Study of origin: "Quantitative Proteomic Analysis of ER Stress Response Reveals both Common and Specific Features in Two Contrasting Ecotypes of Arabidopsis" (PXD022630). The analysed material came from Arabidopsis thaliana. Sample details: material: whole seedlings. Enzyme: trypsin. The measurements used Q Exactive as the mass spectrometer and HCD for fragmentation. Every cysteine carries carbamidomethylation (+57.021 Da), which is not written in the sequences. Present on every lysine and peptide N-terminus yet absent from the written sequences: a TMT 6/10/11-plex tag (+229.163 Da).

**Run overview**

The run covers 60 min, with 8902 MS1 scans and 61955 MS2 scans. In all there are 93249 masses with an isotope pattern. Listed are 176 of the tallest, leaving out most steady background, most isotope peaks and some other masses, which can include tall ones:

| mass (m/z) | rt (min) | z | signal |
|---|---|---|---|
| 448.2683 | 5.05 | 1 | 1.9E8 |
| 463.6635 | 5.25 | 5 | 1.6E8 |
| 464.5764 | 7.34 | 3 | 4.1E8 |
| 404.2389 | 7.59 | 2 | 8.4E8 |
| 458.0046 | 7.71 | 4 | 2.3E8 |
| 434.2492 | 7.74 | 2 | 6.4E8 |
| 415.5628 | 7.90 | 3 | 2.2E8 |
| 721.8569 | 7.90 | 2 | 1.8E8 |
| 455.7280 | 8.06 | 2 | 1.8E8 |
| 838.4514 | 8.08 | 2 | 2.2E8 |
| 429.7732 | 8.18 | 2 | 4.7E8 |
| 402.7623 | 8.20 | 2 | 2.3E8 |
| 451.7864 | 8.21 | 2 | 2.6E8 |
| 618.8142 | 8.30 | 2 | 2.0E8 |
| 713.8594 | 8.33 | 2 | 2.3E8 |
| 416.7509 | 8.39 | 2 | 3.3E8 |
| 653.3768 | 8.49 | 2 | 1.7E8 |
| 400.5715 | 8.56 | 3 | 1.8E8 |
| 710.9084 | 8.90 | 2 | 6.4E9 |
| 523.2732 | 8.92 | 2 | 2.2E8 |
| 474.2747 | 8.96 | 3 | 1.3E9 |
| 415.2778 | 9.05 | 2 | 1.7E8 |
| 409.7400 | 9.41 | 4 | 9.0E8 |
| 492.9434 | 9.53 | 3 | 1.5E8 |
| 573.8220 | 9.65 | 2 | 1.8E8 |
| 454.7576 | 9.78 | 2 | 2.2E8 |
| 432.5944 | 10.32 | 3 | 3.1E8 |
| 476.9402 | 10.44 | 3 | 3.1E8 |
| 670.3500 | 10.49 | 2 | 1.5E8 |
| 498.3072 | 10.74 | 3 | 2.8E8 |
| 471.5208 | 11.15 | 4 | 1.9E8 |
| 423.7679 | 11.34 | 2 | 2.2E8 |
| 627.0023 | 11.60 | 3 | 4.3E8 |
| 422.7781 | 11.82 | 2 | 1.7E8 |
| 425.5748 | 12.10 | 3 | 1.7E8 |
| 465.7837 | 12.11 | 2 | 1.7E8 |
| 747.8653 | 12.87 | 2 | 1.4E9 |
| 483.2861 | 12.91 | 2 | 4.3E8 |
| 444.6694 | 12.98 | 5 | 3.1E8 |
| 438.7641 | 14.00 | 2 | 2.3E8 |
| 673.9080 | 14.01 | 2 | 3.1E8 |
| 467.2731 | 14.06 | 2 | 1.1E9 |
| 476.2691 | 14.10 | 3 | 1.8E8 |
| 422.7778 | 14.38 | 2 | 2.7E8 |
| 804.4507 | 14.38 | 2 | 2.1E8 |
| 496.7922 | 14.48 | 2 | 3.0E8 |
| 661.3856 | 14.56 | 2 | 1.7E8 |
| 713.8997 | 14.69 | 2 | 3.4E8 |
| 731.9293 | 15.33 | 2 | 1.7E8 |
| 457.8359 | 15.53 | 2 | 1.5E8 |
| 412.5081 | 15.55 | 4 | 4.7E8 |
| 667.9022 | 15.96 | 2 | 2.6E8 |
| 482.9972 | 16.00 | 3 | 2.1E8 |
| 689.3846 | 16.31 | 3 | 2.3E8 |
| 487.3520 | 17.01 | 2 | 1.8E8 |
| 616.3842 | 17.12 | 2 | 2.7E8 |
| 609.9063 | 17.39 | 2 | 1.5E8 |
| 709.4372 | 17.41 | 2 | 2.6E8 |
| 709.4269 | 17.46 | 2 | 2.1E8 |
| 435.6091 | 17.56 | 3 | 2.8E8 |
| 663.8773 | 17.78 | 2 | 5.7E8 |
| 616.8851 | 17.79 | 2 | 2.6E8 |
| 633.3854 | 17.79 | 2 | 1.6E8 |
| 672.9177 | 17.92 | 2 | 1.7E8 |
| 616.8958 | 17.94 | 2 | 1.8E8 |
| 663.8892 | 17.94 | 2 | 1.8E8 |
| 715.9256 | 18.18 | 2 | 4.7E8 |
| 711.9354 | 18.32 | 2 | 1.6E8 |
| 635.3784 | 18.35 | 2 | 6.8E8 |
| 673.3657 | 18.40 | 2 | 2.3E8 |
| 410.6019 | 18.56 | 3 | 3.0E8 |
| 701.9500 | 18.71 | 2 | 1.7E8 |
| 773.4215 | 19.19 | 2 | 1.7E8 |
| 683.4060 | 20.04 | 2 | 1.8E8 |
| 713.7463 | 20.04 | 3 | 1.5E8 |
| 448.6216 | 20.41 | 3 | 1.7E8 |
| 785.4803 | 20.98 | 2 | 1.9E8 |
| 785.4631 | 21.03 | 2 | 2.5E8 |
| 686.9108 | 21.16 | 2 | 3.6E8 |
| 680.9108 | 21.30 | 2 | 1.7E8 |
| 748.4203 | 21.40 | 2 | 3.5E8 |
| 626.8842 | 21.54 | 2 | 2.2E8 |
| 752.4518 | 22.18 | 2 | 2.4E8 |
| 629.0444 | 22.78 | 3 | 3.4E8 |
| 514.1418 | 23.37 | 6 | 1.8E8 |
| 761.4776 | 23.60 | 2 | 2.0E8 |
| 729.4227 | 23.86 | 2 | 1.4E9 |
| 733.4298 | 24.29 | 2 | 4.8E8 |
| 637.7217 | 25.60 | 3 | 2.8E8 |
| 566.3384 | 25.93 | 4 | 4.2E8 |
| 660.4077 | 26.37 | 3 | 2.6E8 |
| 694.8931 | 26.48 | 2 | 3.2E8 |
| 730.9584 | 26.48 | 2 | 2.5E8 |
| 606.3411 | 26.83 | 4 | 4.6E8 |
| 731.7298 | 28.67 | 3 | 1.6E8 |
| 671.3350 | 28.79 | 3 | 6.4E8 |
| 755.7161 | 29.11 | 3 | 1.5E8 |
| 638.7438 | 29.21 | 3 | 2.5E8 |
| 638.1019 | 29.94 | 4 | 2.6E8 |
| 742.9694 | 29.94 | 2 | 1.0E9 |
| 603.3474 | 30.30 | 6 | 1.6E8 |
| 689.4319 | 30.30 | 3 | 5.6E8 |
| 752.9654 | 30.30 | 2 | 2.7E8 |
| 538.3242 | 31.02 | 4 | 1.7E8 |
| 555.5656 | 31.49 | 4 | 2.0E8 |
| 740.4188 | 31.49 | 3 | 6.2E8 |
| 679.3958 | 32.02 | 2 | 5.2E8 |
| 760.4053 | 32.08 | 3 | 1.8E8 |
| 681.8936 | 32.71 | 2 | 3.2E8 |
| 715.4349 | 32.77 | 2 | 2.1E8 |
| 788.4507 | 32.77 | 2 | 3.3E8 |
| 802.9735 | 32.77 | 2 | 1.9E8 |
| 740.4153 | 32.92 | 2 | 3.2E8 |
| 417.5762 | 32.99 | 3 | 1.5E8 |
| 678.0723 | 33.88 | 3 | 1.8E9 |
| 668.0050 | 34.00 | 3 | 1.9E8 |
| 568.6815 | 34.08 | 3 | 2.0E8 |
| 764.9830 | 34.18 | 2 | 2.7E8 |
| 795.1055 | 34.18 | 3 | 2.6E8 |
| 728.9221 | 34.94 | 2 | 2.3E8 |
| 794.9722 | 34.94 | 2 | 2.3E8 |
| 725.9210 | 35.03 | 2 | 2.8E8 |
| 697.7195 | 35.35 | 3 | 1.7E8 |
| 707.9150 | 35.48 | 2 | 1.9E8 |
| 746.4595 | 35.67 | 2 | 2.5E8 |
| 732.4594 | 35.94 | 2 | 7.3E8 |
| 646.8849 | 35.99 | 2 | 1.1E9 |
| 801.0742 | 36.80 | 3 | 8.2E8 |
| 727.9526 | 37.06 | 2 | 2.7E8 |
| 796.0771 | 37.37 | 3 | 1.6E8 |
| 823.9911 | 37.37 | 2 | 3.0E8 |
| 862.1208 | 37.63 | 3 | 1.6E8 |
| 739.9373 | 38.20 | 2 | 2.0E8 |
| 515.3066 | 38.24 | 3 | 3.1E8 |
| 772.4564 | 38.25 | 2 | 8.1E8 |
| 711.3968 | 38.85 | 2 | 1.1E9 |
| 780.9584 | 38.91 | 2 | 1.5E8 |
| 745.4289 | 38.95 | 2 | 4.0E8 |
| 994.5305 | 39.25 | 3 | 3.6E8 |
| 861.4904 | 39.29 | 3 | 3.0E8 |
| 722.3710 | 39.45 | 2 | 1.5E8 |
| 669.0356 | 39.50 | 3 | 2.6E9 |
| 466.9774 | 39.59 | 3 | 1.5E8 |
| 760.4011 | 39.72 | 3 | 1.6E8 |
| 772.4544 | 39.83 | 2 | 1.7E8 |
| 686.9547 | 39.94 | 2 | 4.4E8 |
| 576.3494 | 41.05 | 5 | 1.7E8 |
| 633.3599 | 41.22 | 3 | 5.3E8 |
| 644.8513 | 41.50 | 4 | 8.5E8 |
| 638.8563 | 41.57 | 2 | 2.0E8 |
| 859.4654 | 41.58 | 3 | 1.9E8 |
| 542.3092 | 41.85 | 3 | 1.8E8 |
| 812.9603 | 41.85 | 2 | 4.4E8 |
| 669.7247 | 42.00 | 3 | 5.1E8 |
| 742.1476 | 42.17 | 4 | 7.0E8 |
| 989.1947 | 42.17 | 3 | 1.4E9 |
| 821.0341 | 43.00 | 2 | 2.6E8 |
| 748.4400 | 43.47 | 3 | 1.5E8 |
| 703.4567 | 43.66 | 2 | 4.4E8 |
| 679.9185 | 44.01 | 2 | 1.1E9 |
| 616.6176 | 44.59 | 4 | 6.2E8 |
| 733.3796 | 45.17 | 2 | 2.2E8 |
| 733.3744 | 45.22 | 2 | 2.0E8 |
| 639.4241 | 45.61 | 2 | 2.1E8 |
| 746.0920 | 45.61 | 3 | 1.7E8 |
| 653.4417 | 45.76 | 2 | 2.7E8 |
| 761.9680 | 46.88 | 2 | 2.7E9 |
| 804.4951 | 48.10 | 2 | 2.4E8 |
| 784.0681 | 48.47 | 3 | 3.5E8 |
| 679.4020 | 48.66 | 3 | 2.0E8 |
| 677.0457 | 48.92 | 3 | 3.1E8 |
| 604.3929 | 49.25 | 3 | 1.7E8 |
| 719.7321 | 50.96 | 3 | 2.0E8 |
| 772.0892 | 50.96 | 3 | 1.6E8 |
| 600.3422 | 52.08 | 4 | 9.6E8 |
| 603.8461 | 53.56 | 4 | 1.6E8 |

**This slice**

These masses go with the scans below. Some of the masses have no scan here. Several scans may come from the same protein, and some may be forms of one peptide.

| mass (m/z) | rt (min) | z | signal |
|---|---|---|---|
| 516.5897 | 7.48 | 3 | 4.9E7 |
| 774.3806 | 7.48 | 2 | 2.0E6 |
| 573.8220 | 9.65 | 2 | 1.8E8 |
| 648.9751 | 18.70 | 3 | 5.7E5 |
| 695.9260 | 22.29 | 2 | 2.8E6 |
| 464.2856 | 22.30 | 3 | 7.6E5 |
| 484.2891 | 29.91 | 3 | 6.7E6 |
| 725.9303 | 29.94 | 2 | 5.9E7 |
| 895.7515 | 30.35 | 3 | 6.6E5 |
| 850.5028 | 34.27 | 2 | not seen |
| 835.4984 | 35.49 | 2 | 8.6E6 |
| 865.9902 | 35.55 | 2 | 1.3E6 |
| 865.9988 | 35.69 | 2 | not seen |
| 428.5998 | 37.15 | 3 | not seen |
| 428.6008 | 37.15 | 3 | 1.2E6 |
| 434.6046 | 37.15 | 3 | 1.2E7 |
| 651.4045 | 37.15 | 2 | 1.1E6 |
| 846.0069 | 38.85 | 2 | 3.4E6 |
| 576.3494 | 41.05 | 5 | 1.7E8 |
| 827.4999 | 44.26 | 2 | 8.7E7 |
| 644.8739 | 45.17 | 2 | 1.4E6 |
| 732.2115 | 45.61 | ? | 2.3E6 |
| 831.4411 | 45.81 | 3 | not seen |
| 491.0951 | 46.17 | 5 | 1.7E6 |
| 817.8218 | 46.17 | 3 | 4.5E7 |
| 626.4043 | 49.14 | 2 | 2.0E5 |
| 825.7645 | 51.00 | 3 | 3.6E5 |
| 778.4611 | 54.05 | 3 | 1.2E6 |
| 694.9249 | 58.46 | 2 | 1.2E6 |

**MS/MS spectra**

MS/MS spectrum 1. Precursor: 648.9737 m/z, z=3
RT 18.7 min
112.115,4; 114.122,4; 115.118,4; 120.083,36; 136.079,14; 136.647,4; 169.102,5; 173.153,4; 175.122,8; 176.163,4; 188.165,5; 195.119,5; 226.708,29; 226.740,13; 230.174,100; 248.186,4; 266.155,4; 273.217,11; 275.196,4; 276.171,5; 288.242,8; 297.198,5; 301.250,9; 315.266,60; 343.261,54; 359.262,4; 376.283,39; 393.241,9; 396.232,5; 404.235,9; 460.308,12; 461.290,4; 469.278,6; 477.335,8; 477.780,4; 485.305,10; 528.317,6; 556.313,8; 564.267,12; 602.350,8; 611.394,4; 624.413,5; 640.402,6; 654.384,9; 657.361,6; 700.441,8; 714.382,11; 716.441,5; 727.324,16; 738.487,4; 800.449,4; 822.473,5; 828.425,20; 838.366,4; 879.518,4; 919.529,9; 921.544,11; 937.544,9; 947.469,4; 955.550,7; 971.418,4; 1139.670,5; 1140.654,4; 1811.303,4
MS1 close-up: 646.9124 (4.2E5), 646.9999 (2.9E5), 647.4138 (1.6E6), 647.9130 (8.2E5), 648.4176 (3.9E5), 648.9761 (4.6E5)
Fragment assignments: y1 +R at 175.122, y2 +T at 276.171, y3 +Q at 404.235, y4 +C at 564.267, y5 +Y at 727.324, b1 +Y at 393.241, b2 +Y at 556.313, b3 +T at 657.361, b4 +G at 714.382, b5 +N at 828.425, y6-NH3 at 838.366, a2 at 528.317, immonium F at 120.083, immonium Y at 136.079, whole tag at 230.174
Rank 1: YYTGNFDQYCQTR (confidence 0.99)

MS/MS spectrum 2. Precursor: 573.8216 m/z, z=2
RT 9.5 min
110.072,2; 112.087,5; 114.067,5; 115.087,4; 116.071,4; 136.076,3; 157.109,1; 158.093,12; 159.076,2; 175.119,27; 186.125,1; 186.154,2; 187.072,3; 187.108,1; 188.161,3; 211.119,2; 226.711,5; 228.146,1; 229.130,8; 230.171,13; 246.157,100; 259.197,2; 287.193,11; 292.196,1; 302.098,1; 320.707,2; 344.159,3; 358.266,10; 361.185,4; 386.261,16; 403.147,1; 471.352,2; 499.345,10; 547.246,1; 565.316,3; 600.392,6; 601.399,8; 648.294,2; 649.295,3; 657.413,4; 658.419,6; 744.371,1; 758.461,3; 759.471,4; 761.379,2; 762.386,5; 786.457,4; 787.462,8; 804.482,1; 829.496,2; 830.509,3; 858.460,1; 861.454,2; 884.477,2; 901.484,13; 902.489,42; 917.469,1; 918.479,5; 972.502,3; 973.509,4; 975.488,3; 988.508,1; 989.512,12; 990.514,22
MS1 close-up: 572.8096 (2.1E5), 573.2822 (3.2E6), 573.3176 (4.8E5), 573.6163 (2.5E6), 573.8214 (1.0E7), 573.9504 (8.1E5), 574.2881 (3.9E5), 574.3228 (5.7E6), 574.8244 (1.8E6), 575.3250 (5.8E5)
Fragment assignments: y1 +R at 175.119, y2 +A at 246.157, y3 +D at 361.185, y5 +GE at 547.246, y6 +T at 648.294, y7 +L at 761.379, b1 +G at 287.193, b2 +V at 386.261, b3 +L at 499.345, b4 +T at 600.392, b5 +G at 657.413, b6 +E at 786.457, b7 +D at 901.484, y1-H2O at 157.109, y1-NH3 at 158.093, y2-H2O at 228.146, y2-NH3 at 229.130, y3-NH3 at 344.159, a1 at 259.197, a2 at 358.266, a3 at 471.352, a6 at 758.461, internal-TG at 159.076, internal-GE at 187.072, internal-GED at 302.098, internal-TGED at 403.147, immonium R-NH3 at 112.087, whole tag at 230.171
Rank 1: GVLTGEDAR (confidence 0.90)

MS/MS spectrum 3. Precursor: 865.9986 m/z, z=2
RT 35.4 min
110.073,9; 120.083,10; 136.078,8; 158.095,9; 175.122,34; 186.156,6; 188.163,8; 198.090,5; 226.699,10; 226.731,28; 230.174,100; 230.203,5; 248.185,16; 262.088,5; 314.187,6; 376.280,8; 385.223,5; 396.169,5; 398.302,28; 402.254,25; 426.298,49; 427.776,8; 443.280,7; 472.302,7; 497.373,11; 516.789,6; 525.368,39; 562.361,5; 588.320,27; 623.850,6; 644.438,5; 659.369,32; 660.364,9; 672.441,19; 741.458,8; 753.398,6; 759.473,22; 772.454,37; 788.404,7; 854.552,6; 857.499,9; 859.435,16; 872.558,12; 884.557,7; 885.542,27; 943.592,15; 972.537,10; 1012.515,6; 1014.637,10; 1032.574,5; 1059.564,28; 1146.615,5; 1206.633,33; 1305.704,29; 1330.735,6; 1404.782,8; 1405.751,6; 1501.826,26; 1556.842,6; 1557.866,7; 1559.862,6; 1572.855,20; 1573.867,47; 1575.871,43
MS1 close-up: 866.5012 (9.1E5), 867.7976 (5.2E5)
Fragment assignments: y1 +R at 175.122, y4 +AGV at 402.254, y6 +GE at 588.320, y8 +AE at 788.404, y9 +A at 859.435, y10 +L at 972.537, y11 +S at 1059.564, y12 +F at 1206.633, y13 +V at 1305.704, y14 +V at 1404.782, b2 +PV at 426.298, b3 +V at 525.368, b4 +F at 672.441, b5 +S at 759.473, b6 +L at 872.558, b7 +A at 943.592, b8 +A at 1014.637, y1-NH3 at 158.095, y3-NH3 at 314.187, y4-NH3 at 385.223, b5-H2O at 741.458, b6-H2O at 854.552, a2 at 398.302, a3 at 497.373, a4 at 644.438, parent-NH3²⁺ at 857.499, immonium F at 120.083, whole tag at 230.174
Rank 1: PVVFSLAAEGEAGVR (confidence 0.99)

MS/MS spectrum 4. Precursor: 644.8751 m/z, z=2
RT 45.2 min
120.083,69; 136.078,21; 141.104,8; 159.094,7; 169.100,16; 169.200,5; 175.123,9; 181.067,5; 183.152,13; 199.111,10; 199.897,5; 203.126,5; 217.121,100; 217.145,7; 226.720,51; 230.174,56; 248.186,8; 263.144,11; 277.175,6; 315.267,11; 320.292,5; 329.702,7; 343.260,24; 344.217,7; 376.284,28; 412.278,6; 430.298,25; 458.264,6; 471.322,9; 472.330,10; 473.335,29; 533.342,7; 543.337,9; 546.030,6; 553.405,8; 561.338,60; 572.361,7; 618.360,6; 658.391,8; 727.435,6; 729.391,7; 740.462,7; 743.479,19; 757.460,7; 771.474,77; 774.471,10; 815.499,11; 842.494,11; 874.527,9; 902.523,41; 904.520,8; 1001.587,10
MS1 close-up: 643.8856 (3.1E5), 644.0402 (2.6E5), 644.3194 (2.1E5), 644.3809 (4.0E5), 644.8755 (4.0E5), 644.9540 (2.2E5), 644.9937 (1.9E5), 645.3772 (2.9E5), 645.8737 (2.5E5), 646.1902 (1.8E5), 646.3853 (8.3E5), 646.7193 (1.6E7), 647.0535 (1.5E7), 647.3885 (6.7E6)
Fragment assignments: y2 +PT at 217.121, b1 +I at 343.260, b2 +S at 430.298, b3 +M at 561.338, b4 +P at 658.391, b5 +I at 771.474, b6 +M at 902.523, b7 +V at 1001.587, y2-H2O at 199.111, b2-H2O at 412.278, a1 at 315.267, a3 at 533.342, a5 at 743.479, a6 at 874.527, internal-AP-CO at 141.104, internal-AP at 169.100, whole tag at 230.174
Rank 1: ISMPIMVAPT (confidence 0.99)

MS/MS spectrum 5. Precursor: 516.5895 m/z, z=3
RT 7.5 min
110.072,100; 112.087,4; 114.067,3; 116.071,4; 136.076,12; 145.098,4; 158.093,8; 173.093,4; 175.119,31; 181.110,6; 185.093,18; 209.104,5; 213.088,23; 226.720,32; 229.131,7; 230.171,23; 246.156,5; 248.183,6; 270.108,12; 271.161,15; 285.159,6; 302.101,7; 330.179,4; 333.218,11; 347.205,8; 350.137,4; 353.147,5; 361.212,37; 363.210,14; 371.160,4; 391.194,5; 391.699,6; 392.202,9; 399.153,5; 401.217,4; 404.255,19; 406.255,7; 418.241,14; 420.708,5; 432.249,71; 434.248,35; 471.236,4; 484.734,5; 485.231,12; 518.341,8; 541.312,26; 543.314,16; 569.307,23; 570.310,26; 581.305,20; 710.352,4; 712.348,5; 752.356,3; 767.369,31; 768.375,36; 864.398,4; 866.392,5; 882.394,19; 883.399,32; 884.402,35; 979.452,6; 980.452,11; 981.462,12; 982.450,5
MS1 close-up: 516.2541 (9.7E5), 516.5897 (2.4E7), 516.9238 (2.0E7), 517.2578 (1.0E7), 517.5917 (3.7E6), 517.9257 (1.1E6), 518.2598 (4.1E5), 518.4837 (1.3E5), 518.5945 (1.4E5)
Fragment assignments: y1 +R at 175.119, y2 +A at 246.156, y3 +T at 347.205, y4 +A at 418.241, y5 +Y at 581.305, y6 +E at 710.352, y7 +G at 767.369, y8 +D at 882.394, y9 +P at 979.452, b1 +M at 361.212, b2 +A at 432.249, b3 +H at 569.307, b3²⁺ at 285.159, b5²⁺ +PD at 391.194, y1-NH3 at 158.093, y2-NH3 at 229.131, y3-NH3 at 330.179, y4-NH3 at 401.217, a1 at 333.218, a2 at 404.255, a3 at 541.312, internal-AT-CO at 145.098, internal-AT at 173.093, internal-AH-CO at 181.110, internal-PD-CO at 185.093, internal-AH at 209.104, internal-PD at 213.088, internal-PDG at 270.108, internal-DGE at 302.101, internal-GEY at 350.137, internal-PDGE at 399.153, immonium H at 110.072, immonium R-NH3 at 112.087, immonium Y at 136.076, whole tag at 230.171
Rank 1: MAHPDGEYATAR (confidence 0.90)

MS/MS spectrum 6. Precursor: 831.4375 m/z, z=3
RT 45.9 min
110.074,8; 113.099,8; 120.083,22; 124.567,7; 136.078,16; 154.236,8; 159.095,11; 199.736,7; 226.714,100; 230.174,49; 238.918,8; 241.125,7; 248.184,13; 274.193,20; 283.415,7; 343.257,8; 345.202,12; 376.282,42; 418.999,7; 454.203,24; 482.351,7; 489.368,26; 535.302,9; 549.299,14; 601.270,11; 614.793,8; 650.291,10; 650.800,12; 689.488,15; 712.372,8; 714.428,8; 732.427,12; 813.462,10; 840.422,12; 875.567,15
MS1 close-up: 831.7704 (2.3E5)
Fragment assignments: y1 +K at 376.282, y2 +I at 489.368, y4 +SL at 689.488, y5 +W at 875.567, b3 +FGD at 549.299, b5 +YQ at 840.422, immonium F at 120.083, immonium Y at 136.078, immonium W at 159.095, whole tag at 230.174
Rank 1: FGDYQCNNAM(+15.99)GLWSLIK selected as M+1 (confidence 0.65) or FGDYQCNNAM(+15.99)GLWSIIK selected as M+1 (confidence 0.25)
Mass alone cannot separate the I and L versions.

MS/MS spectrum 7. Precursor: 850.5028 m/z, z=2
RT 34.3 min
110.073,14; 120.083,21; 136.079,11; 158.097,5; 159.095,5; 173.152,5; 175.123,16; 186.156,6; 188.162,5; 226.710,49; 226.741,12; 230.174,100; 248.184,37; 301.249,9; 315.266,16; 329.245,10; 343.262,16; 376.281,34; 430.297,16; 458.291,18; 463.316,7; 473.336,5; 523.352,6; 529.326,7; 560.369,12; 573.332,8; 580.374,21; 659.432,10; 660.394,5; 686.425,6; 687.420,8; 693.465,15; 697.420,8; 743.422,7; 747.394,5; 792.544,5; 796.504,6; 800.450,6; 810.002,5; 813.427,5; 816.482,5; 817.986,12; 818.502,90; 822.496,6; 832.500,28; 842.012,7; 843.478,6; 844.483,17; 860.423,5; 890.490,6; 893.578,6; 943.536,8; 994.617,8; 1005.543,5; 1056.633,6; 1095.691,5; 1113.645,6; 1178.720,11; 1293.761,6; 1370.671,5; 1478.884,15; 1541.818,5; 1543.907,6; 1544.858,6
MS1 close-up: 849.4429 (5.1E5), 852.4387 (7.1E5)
Fragment assignments: y1 +K at 376.281, y2 +F at 523.352, y3 +G at 580.374, y4 +L at 693.465, y5 +V at 792.544, y6 +T at 893.578, y7 +T at 994.617, y8 +T at 1095.691, b1 +I at 343.262, b2 +D at 458.291, y9-CH4SO at 1178.720, y10-CH4SO at 1293.761, b5-CH4SO at 743.422, b6-CH4SO at 844.483, b7-CH4SO at 943.536, b8-CH4SO at 1056.633, b9-CH4SO at 1113.645, a1 at 315.266, a2 at 430.297, parent-CH4SO²⁺ at 818.502, parent-NH3²⁺ at 842.012, immonium F at 120.083, whole tag at 230.174
Rank 1: IDM(+15.99)TTTVLGFK (confidence 0.99)

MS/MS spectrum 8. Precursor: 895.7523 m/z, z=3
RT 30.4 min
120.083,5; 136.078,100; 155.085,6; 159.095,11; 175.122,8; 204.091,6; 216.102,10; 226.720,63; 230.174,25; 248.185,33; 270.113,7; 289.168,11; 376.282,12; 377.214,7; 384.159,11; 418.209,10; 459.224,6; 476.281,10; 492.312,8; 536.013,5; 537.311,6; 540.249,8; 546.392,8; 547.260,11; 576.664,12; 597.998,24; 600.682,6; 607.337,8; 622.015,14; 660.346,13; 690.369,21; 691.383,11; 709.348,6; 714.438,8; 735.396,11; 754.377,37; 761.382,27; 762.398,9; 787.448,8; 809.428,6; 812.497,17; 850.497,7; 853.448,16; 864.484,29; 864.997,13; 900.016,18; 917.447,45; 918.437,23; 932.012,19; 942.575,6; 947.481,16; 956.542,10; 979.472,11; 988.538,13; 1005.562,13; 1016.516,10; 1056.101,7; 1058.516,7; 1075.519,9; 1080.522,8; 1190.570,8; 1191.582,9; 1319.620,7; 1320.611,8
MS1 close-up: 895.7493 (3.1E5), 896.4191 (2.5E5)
Fragment assignments: y1 +R at 175.122, y2 +N at 289.168, y3 +E at 418.209, y4 +Q(+0.98) at 547.260, y5 +L at 660.346, y6 +T at 761.382, y7 +W at 947.481, y8 +Q at 1075.519, y9 +D at 1190.570, y10 +E at 1319.620, b1 +M(+15.99) at 377.214, b2 +V at 476.281, b4 +YD at 754.377, b5 +Y at 917.447, b6 +Y at 1080.522, y8-NH3 at 1058.516, b5-CH4SO at 853.448, b6-CH4SO at 1016.516, internal-ASG at 216.102, immonium Y at 136.078, immonium W at 159.095, whole tag at 230.174, y6 13C at 762.398, b5 13C at 918.437, y9 13C at 1191.582, y10 13C at 1320.611
Rank 1: M(+15.99)VYDYYASGAEDQWTLQ(+0.98)ENR (confidence 0.95)

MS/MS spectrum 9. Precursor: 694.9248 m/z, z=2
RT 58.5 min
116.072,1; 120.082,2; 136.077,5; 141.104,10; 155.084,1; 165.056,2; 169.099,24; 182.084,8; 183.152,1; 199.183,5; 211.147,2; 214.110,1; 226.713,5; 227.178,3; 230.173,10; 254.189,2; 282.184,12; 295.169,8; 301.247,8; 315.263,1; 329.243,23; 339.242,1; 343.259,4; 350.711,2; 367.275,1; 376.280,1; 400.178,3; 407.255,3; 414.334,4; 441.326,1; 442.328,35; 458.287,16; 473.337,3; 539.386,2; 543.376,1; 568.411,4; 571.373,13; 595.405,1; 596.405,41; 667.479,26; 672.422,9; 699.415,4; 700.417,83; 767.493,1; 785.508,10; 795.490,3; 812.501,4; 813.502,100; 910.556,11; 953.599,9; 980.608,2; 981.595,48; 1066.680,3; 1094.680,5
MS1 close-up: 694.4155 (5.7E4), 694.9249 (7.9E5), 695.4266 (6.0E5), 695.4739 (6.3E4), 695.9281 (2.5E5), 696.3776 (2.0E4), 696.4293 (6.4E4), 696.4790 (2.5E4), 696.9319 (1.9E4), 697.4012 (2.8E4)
Fragment assignments: y1 +Y at 182.084, y2 +L at 295.169, b1 +L at 343.259, b2 +D at 458.287, b3 +L at 571.373, b4 +E at 700.417, b5 +L at 813.502, b6 +P at 910.556, b7 +A at 981.595, b8 +L at 1094.680, b5-H2O at 795.490, a1 at 315.263, a3 at 543.376, a4 at 672.422, a5 at 785.508, a7 at 953.599, a8 at 1066.680, internal-PA-CO at 141.104, internal-PA at 169.099, internal-LP-CO at 183.152, internal-LL-CO at 199.183, internal-LP at 211.147, internal-LL at 227.178, internal-LPA at 282.184, immonium Y at 136.077, whole tag at 230.173
Rank 1: LDLELPALLY (confidence 0.99)

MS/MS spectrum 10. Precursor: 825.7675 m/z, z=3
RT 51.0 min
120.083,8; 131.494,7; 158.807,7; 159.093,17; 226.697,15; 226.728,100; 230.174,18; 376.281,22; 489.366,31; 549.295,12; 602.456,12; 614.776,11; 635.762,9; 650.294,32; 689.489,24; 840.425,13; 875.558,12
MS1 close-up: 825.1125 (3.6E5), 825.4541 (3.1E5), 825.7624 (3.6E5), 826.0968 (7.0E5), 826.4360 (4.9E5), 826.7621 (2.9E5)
Fragment assignments: y1 +K at 376.281, y2 +I at 489.366, y3 +I at 602.456, y4 +S at 689.489, y5 +W at 875.558, b3 +FGD at 549.295, b5 +YQ at 840.425, immonium F at 120.083, immonium W at 159.093, whole tag at 230.174
Rank 1: FGDYQCNNAMGLWSIIK (confidence 0.55) or FGDYQCNNAMGLWSLIK (confidence 0.30)
Mass alone cannot separate the I and L versions.

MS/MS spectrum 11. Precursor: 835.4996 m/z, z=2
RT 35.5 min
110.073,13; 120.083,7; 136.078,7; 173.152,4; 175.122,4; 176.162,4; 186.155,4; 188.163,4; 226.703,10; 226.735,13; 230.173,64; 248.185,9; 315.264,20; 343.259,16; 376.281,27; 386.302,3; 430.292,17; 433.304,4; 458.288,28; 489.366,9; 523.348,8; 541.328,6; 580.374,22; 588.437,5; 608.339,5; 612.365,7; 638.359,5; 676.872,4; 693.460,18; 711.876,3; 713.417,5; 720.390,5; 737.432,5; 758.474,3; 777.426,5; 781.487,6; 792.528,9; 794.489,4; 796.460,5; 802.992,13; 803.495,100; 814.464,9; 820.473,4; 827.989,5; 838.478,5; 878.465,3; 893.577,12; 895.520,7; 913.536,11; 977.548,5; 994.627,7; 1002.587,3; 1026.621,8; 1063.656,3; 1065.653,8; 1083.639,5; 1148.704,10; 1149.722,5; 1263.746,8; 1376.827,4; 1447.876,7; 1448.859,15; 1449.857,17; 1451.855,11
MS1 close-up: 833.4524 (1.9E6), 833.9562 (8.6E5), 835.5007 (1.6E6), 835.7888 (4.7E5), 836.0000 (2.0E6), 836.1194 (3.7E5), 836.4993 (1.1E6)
Fragment assignments: y1 +K at 376.281, y2 +F at 523.348, y3 +G at 580.374, y4 +L at 693.460, y5 +V at 792.528, y6 +T at 893.577, y7 +T at 994.627, b1 +I at 343.259, b2 +D at 458.288, b6 at 878.465, y9-CH4SO at 1148.704, y10-CH4SO at 1263.746, b3-CH4SO at 541.328, b4-CH4SO at 612.365, b5-CH4SO at 713.417, b6-CH4SO at 814.464, b7-CH4SO at 913.536, b8-CH4SO at 1026.621, b9-CH4SO at 1083.639, a1 at 315.264, a2 at 430.292, parent-CH4SO²⁺ at 803.495, immonium F at 120.083, whole tag at 230.173, y9-CH4SO 13C at 1149.722
Rank 1: IDM(+15.99)ATTVLGFK (confidence 0.99)

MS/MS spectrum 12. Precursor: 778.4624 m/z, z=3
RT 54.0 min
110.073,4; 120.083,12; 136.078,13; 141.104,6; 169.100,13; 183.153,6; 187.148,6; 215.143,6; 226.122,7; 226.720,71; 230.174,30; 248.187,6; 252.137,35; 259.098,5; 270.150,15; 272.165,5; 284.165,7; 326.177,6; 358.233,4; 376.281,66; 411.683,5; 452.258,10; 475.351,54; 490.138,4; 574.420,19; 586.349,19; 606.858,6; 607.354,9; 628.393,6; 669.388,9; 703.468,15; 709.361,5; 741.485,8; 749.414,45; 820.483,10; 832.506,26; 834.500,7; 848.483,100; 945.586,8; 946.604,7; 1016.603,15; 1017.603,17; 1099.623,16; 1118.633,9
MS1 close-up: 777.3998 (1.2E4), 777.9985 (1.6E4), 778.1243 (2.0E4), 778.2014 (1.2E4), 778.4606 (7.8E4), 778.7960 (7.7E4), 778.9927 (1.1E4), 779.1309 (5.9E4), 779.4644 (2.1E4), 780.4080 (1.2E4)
Fragment assignments: y1 +K at 376.281, y2 +V at 475.351, y3 +V at 574.420, y4 +E at 703.468, y5 +E at 832.506, y6 +L at 945.586, b1 +Q at 358.233, b3 +LD at 586.349, b4 +Y at 749.414, b5 +V at 848.483, b8-H2O at 1099.623, a5 at 820.483, internal-PA-CO at 141.104, internal-PA at 169.100, internal-TI-CO at 187.148, internal-TI at 215.143, internal-PAT-H2O at 252.137, internal-EE at 259.098, internal-PAT at 270.150, internal-ISA at 272.165, immonium Y at 136.078, whole tag at 230.174, y6 13C at 946.604
Rank 1: QLDYVPATISALEEVVK (confidence 0.99)

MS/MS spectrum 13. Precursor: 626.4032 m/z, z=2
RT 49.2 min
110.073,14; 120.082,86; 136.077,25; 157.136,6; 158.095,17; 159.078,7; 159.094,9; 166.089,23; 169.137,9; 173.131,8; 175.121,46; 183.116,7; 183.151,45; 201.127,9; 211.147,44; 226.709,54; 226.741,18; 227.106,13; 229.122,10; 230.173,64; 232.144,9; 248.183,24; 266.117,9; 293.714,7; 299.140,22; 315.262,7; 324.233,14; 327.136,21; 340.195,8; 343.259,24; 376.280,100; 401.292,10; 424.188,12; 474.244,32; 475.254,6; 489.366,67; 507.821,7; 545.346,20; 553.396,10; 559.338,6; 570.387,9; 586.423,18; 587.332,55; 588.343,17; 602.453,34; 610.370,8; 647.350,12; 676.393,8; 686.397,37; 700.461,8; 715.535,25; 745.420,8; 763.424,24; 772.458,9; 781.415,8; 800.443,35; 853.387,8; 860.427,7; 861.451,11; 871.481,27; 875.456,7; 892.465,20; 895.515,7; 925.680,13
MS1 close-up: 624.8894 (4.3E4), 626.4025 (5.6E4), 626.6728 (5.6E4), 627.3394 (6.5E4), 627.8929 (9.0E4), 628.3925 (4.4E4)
Fragment assignments: no ion series assigned
Rank 1: no peptide assigned
Some peaks fit a peptide that may have been co-isolated: DEIVNAIESMTVIGR [z=3] - y1 at 175.121, y2 at 232.144, b2 at 474.244, y5 at 545.346, b3 at 587.332, b4 at 686.397, y7 at 763.424, b5 at 800.443, b6 at 871.481, y8 at 892.465

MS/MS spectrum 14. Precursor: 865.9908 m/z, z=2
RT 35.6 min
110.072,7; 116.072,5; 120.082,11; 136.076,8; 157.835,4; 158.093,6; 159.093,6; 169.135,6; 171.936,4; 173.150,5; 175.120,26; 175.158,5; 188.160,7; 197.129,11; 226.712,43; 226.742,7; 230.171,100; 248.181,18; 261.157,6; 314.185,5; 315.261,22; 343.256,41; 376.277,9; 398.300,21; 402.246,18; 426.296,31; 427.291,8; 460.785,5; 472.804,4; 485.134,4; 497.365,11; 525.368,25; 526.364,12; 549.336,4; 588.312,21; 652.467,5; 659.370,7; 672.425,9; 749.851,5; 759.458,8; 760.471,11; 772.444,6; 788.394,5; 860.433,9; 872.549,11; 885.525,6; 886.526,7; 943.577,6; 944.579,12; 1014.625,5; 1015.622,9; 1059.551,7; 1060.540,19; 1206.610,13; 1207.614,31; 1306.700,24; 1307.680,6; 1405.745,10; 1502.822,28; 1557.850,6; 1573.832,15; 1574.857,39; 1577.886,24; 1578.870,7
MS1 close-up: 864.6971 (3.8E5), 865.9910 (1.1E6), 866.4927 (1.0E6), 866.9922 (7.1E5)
Same precursor as scan 3 and at about the same time. The peaks in common include scan 3's b7, b8, y1, y4, y6, y8, y11 and y12.
Fragment assignments: y1 +R at 175.120, y4 +AGV at 402.246, y6 +GE at 588.312, y8 +AE at 788.394, y11 +SLA at 1059.551, y12 +F at 1206.610, b2 +PV at 426.296, b3 +V at 525.368, b4 +F at 672.425, b5 +S at 759.458, b6 +L at 872.549, b7 +A at 943.577, b8 +A at 1014.625, y1-NH3 at 158.093, y3-NH3 at 314.185, a2 at 398.300, a3 at 497.365, immonium F at 120.082, whole tag at 230.171, b3 13C at 526.364
Rank 1: PVVFSLAAEGEAGVR (confidence 0.90)

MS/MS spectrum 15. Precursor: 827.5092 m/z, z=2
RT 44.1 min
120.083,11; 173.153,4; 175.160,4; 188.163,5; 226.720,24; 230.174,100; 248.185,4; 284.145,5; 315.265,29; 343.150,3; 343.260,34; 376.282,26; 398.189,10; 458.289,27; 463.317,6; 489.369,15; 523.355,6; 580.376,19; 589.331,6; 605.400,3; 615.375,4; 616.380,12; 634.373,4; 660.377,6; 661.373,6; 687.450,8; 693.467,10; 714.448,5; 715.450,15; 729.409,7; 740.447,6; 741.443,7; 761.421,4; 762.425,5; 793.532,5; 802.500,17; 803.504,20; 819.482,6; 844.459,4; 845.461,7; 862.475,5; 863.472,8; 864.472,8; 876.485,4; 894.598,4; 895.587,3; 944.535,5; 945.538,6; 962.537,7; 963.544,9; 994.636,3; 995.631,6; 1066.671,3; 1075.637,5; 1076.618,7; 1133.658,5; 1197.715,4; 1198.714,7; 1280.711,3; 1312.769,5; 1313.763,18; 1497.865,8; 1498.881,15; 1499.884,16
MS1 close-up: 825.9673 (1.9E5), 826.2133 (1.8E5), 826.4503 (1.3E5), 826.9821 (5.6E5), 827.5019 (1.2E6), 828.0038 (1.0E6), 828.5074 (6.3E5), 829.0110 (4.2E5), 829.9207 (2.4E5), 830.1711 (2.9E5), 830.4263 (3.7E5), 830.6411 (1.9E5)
Compared with scan 11, the neutral mass is about 15.98 Da lighter. The peaks in common include scan 11's b1, b2, y1, y2, y3, y4 and y7. Moved by the same mass: that scan's b6 to 862.475.
Fragment assignments: y1 +K at 376.282, y2 +F at 523.355, y3 +G at 580.376, y4 +L at 693.467, y7 +TTV at 994.636, b1 +I at 343.260, b2 +D at 458.289, b3 +M at 589.331, b4 +A at 660.377, b5 +T at 761.421, b6 +T at 862.475, b6-H2O at 844.459, a1 at 315.265, immonium F at 120.083, whole tag at 230.174
Rank 1: IDMATTVLGFK (confidence 0.90)

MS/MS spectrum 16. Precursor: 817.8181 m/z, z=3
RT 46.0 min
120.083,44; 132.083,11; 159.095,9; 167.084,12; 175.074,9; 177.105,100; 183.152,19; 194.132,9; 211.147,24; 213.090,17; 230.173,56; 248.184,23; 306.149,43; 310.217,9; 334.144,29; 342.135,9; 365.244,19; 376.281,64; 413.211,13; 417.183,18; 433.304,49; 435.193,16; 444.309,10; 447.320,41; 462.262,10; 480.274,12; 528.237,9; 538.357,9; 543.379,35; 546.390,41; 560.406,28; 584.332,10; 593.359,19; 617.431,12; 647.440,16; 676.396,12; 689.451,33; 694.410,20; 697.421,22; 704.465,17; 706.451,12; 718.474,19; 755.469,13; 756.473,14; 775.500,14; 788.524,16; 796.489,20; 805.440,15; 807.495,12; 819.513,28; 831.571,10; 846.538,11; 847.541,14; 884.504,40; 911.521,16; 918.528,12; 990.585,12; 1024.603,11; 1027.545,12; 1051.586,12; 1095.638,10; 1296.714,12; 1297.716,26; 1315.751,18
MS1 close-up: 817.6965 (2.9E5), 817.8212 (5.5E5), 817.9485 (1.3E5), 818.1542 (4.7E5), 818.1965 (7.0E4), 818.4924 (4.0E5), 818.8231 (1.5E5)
Fragment assignments: y1 +K at 376.281, y2 +G at 433.304, y3 +L at 546.390, y4 +A at 617.431, y5 +S at 704.465, y6 +A at 775.500, y7 +A at 846.538, b2 +LT at 444.309, b3 +V at 543.379, b5 +PD at 755.469, b6 +E at 884.504, b10 at 1296.714, internal-PLV at 310.217, internal-PDE at 342.135, internal-TVPD at 413.211, whole tag at 230.173
Rank 1: LTVPDEPSVEPLVAASALGK (confidence 0.99)

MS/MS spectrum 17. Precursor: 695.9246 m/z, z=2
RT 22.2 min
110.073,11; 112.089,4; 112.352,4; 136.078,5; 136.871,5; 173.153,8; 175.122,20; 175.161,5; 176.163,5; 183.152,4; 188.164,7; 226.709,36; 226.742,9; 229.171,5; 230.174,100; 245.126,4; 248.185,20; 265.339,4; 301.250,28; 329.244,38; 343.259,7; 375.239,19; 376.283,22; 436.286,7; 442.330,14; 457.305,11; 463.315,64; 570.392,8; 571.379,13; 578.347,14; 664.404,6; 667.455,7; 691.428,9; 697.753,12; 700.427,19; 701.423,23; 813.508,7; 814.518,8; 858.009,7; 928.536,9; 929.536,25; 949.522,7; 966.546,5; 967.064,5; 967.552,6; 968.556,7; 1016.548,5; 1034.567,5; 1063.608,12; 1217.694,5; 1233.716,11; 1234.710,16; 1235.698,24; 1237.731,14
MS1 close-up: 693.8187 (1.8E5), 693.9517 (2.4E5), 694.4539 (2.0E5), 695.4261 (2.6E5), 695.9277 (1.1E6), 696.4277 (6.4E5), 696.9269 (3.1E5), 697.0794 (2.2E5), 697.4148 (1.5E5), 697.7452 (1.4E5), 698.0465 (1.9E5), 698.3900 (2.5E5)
Fragment assignments: y1 +K at 376.283, y2 +S at 463.315, y3 +N(+0.98) at 578.347, y4 +L at 691.428, y6 +EE at 949.522, b1 +V at 329.244, b2 +I at 442.330, b3 +E at 571.379, b4 +E at 700.427, b5 +L at 813.508, b6 +N(+0.98) at 928.536, a1 at 301.250, whole tag at 230.174
Rank 1: VIEELN(+0.98)SK (confidence 0.99)

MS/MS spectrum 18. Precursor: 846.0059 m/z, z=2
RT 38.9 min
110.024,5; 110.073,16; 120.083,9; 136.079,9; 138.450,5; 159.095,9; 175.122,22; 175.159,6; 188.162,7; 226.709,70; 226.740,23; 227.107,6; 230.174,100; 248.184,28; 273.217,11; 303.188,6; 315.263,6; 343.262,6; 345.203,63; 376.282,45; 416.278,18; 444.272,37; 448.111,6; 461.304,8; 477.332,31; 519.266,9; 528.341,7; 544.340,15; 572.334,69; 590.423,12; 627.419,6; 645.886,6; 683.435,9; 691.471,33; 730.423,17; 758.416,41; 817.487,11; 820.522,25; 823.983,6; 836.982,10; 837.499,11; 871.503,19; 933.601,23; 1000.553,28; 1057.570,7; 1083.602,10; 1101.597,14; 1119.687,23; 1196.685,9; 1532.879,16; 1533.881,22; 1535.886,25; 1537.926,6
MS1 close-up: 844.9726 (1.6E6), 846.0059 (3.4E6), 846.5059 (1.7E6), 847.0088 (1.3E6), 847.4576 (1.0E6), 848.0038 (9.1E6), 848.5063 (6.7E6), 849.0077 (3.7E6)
Fragment assignments: y1 +K at 376.282, y2 +T at 477.332, y3 +I at 590.423, y4 +T at 691.471, y5 +Q(+0.98) at 820.522, y6 +L at 933.601, y7 +W at 1119.687, b1 +D at 345.203, b2 +V at 444.272, b3 +Q at 572.334, b4 +W at 758.416, b5 +L at 871.503, b6 +Q(+0.98) at 1000.553, b7 +T at 1101.597, b7-H2O at 1083.602, b8-H2O at 1196.685, a2 at 416.278, a3 at 544.340, a4 at 730.423, parent-NH3²⁺ at 837.499, immonium W at 159.095, whole tag at 230.174
Rank 1: DVQWLQ(+0.98)TITK (confidence 0.99)

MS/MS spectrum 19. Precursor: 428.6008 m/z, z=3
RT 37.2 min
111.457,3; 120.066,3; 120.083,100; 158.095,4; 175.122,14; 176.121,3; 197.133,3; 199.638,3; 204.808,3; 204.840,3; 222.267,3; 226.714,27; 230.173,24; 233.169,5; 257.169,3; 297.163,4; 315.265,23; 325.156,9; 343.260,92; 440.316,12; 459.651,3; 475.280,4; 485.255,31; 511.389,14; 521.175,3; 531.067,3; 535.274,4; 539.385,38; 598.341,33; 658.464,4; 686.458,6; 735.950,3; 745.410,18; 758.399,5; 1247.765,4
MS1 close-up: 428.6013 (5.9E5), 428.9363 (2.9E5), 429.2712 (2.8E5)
Fragment assignments: y1 +R at 175.122, y5 at 485.255, y6 +L at 598.341, y7 +F at 745.410, b1 +I at 343.260, b2 +P at 440.316, b3 +V at 539.385, b4 +F at 686.458, y1-NH3 at 158.095, y2-NH3 at 257.169, a1 at 315.265, a3 at 511.389, a4 at 658.464, internal-PV at 197.133, internal-LD(-18.01)GG at 325.156, immonium F at 120.083, whole tag at 230.173
Rank 1: IPVFLD(-18.01)GGVR (confidence 0.85)

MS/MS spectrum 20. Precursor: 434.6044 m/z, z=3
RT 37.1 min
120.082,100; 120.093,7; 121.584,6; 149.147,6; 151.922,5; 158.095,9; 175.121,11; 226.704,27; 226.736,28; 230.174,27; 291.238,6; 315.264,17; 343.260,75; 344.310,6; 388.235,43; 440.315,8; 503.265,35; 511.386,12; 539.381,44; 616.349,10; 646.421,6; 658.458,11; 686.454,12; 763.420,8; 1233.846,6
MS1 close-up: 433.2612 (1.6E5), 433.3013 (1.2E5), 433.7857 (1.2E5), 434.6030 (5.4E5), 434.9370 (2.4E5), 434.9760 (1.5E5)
Against scan 19, the neutral mass is about 18.01 Da heavier. The peaks in common include that scan's b1, b2, b3, b4 and y1. Moved by the same mass: that scan's y5 to 503.265, y6 to 616.349, y7 to 763.420.
Fragment assignments: y1 +R at 175.121, y4 +GGV at 388.235, y5 +D at 503.265, y6 +L at 616.349, y7 +F at 763.420, b1 +I at 343.260, b2 +P at 440.315, b3 +V at 539.381, b4 +F at 686.454, y1-NH3 at 158.095, a1 at 315.264, a3 at 511.386, a4 at 658.458, immonium F at 120.082, whole tag at 230.174
Rank 1: IPVFLDGGVR (confidence 0.99)

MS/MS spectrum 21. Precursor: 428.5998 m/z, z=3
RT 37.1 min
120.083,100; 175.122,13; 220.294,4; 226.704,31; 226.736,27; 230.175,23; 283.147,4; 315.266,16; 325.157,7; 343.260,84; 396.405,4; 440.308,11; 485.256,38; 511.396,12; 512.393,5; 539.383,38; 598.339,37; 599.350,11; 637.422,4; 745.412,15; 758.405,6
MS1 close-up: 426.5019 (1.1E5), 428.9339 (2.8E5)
Same precursor as scan 19 and at about the same time. The peaks in common include that scan's b1, b2, b3, y1, y5, y6 and y7.
Fragment assignments: y1 +R at 175.122, y5 at 485.256, y6 +L at 598.339, y7 +F at 745.412, b1 +I at 343.260, b2 +P at 440.308, b3 +V at 539.383, a1 at 315.266, a3 at 511.396, internal-LD(-18.01)GG at 325.157, immonium F at 120.083, whole tag at 230.175, a3 13C at 512.393, y6 13C at 599.350
Rank 1: IPVFLD(-18.01)GGVR (confidence 0.85)

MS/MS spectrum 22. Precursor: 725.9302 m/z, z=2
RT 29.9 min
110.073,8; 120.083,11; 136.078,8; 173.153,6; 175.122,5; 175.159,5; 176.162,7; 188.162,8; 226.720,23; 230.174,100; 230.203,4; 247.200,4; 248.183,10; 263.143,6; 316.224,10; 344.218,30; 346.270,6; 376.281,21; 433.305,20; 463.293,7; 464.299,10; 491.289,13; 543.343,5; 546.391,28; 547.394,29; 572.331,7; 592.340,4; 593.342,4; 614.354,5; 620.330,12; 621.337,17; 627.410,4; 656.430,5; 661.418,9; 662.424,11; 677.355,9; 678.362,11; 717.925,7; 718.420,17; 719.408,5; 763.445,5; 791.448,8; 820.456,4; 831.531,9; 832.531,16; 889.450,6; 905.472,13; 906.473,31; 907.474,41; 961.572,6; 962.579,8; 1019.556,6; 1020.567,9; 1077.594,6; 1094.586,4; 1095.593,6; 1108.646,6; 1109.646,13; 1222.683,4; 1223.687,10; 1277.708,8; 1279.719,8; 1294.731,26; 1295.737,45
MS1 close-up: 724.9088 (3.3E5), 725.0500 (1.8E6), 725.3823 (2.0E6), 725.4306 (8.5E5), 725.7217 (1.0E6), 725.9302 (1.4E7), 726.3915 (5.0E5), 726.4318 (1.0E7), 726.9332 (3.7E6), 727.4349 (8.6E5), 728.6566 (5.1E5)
Fragment assignments: y1 +K at 376.281, y2 +G at 433.305, y3 +L at 546.391, y4 +D at 661.418, y6 +GL at 831.531, b1 +N at 344.218, b2 +F at 491.289, b3 +E at 620.330, b4 +G at 677.355, b6 +LD at 905.472, a1 at 316.224, a2 at 463.293, a3 at 592.340, immonium F at 120.083, whole tag at 230.174
Rank 1: NFEGLDLGK (confidence 0.99)

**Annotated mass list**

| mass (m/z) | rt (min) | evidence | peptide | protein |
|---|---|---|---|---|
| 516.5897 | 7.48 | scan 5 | MAHPDGEYATAR | GLO1 (or a close relative) |
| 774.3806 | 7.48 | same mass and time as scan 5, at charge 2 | MAHPDGEYATAR | GLO1 (or a close relative) |
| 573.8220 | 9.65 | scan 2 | GVLTGEDAR | GLO1 (or a close relative) |
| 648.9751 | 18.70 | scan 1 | YYTGNFDQYCQTR | ABCF1 |
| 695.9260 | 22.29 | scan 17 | VIEELN(+0.98)SK | EMB1027 |
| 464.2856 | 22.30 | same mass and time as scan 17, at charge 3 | VIEELN(+0.98)SK | EMB1027 |
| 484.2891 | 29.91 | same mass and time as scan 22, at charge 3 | NFEGLDLGK | GLO1 (or a close relative) |
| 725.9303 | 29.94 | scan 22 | NFEGLDLGK | GLO1 (or a close relative) |
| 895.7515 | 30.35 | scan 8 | M(+15.99)VYDYYASGAEDQWTLQ(+0.98)ENR | GLO1 (or a close relative) |
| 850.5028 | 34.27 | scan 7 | IDM(+15.99)TTTVLGFK | GLO1 |
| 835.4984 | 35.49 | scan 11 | IDM(+15.99)ATTVLGFK | a variant or close relative of GLO1 |
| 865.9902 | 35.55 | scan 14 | PVVFSLAAEGEAGVR | GLO1 |
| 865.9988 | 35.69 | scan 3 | PVVFSLAAEGEAGVR | GLO1 |
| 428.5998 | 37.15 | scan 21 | IPVFLD(-18.01)GGVR | GLO1 (or a close relative) |
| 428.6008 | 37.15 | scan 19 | IPVFLD(-18.01)GGVR | GLO1 (or a close relative) |
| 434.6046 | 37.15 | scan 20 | IPVFLDGGVR | GLO1 (or a close relative) |
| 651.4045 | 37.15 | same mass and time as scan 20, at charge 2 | IPVFLDGGVR | GLO1 (or a close relative) |
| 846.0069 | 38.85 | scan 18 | DVQWLQ(+0.98)TITK | GLO1 |
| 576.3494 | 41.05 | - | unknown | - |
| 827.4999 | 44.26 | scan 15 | IDMATTVLGFK | a variant or close relative of GLO1 |
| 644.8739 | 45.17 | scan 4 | ISMPIMVAPT | GLO1 (or a close relative) |
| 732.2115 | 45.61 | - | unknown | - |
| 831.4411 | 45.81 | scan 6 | FGDYQCNNAM(+15.99)GLWSLIK selected as M+1 (I or L uncertain) | EMB1027 (or a close relative) |
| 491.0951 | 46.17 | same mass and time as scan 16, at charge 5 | LTVPDEPSVEPLVAASALGK | EMB1027 |
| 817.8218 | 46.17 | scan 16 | LTVPDEPSVEPLVAASALGK | EMB1027 |
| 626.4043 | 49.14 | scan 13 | unknown | - |
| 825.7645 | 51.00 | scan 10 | FGDYQCNNAMGLWSIIK (I or L uncertain) | EMB1027 (or a close relative) |
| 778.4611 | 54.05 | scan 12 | QLDYVPATISALEEVVK | GLO1 (or a close relative) |
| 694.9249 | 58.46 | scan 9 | LDLELPALLY | ABCF1 |

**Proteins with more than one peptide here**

- Scans 1 and 9: 2 peptides of ABC transporter F family member 1 (ABCF1, Q9FJH6). These scans cover residues 289-301 and 456-465 of its 595 residues.
- Scans 2, 3, 4, 5, 7, 8, 11, 12, 14, 15, 18, 19, 20, 21 and 22: 11 peptides of Glycolate oxidase 1 (GLO1, Q9LRR9) or of its close relatives.
- Scans 6, 10, 16 and 17: 4 peptides of Arginine--tRNA ligase, chloroplastic/mitochondrial (EMB1027, O23247). These scans cover residues 77-113 and 335-342 of its 642 residues. 2 of the peptides could also come from a close relative.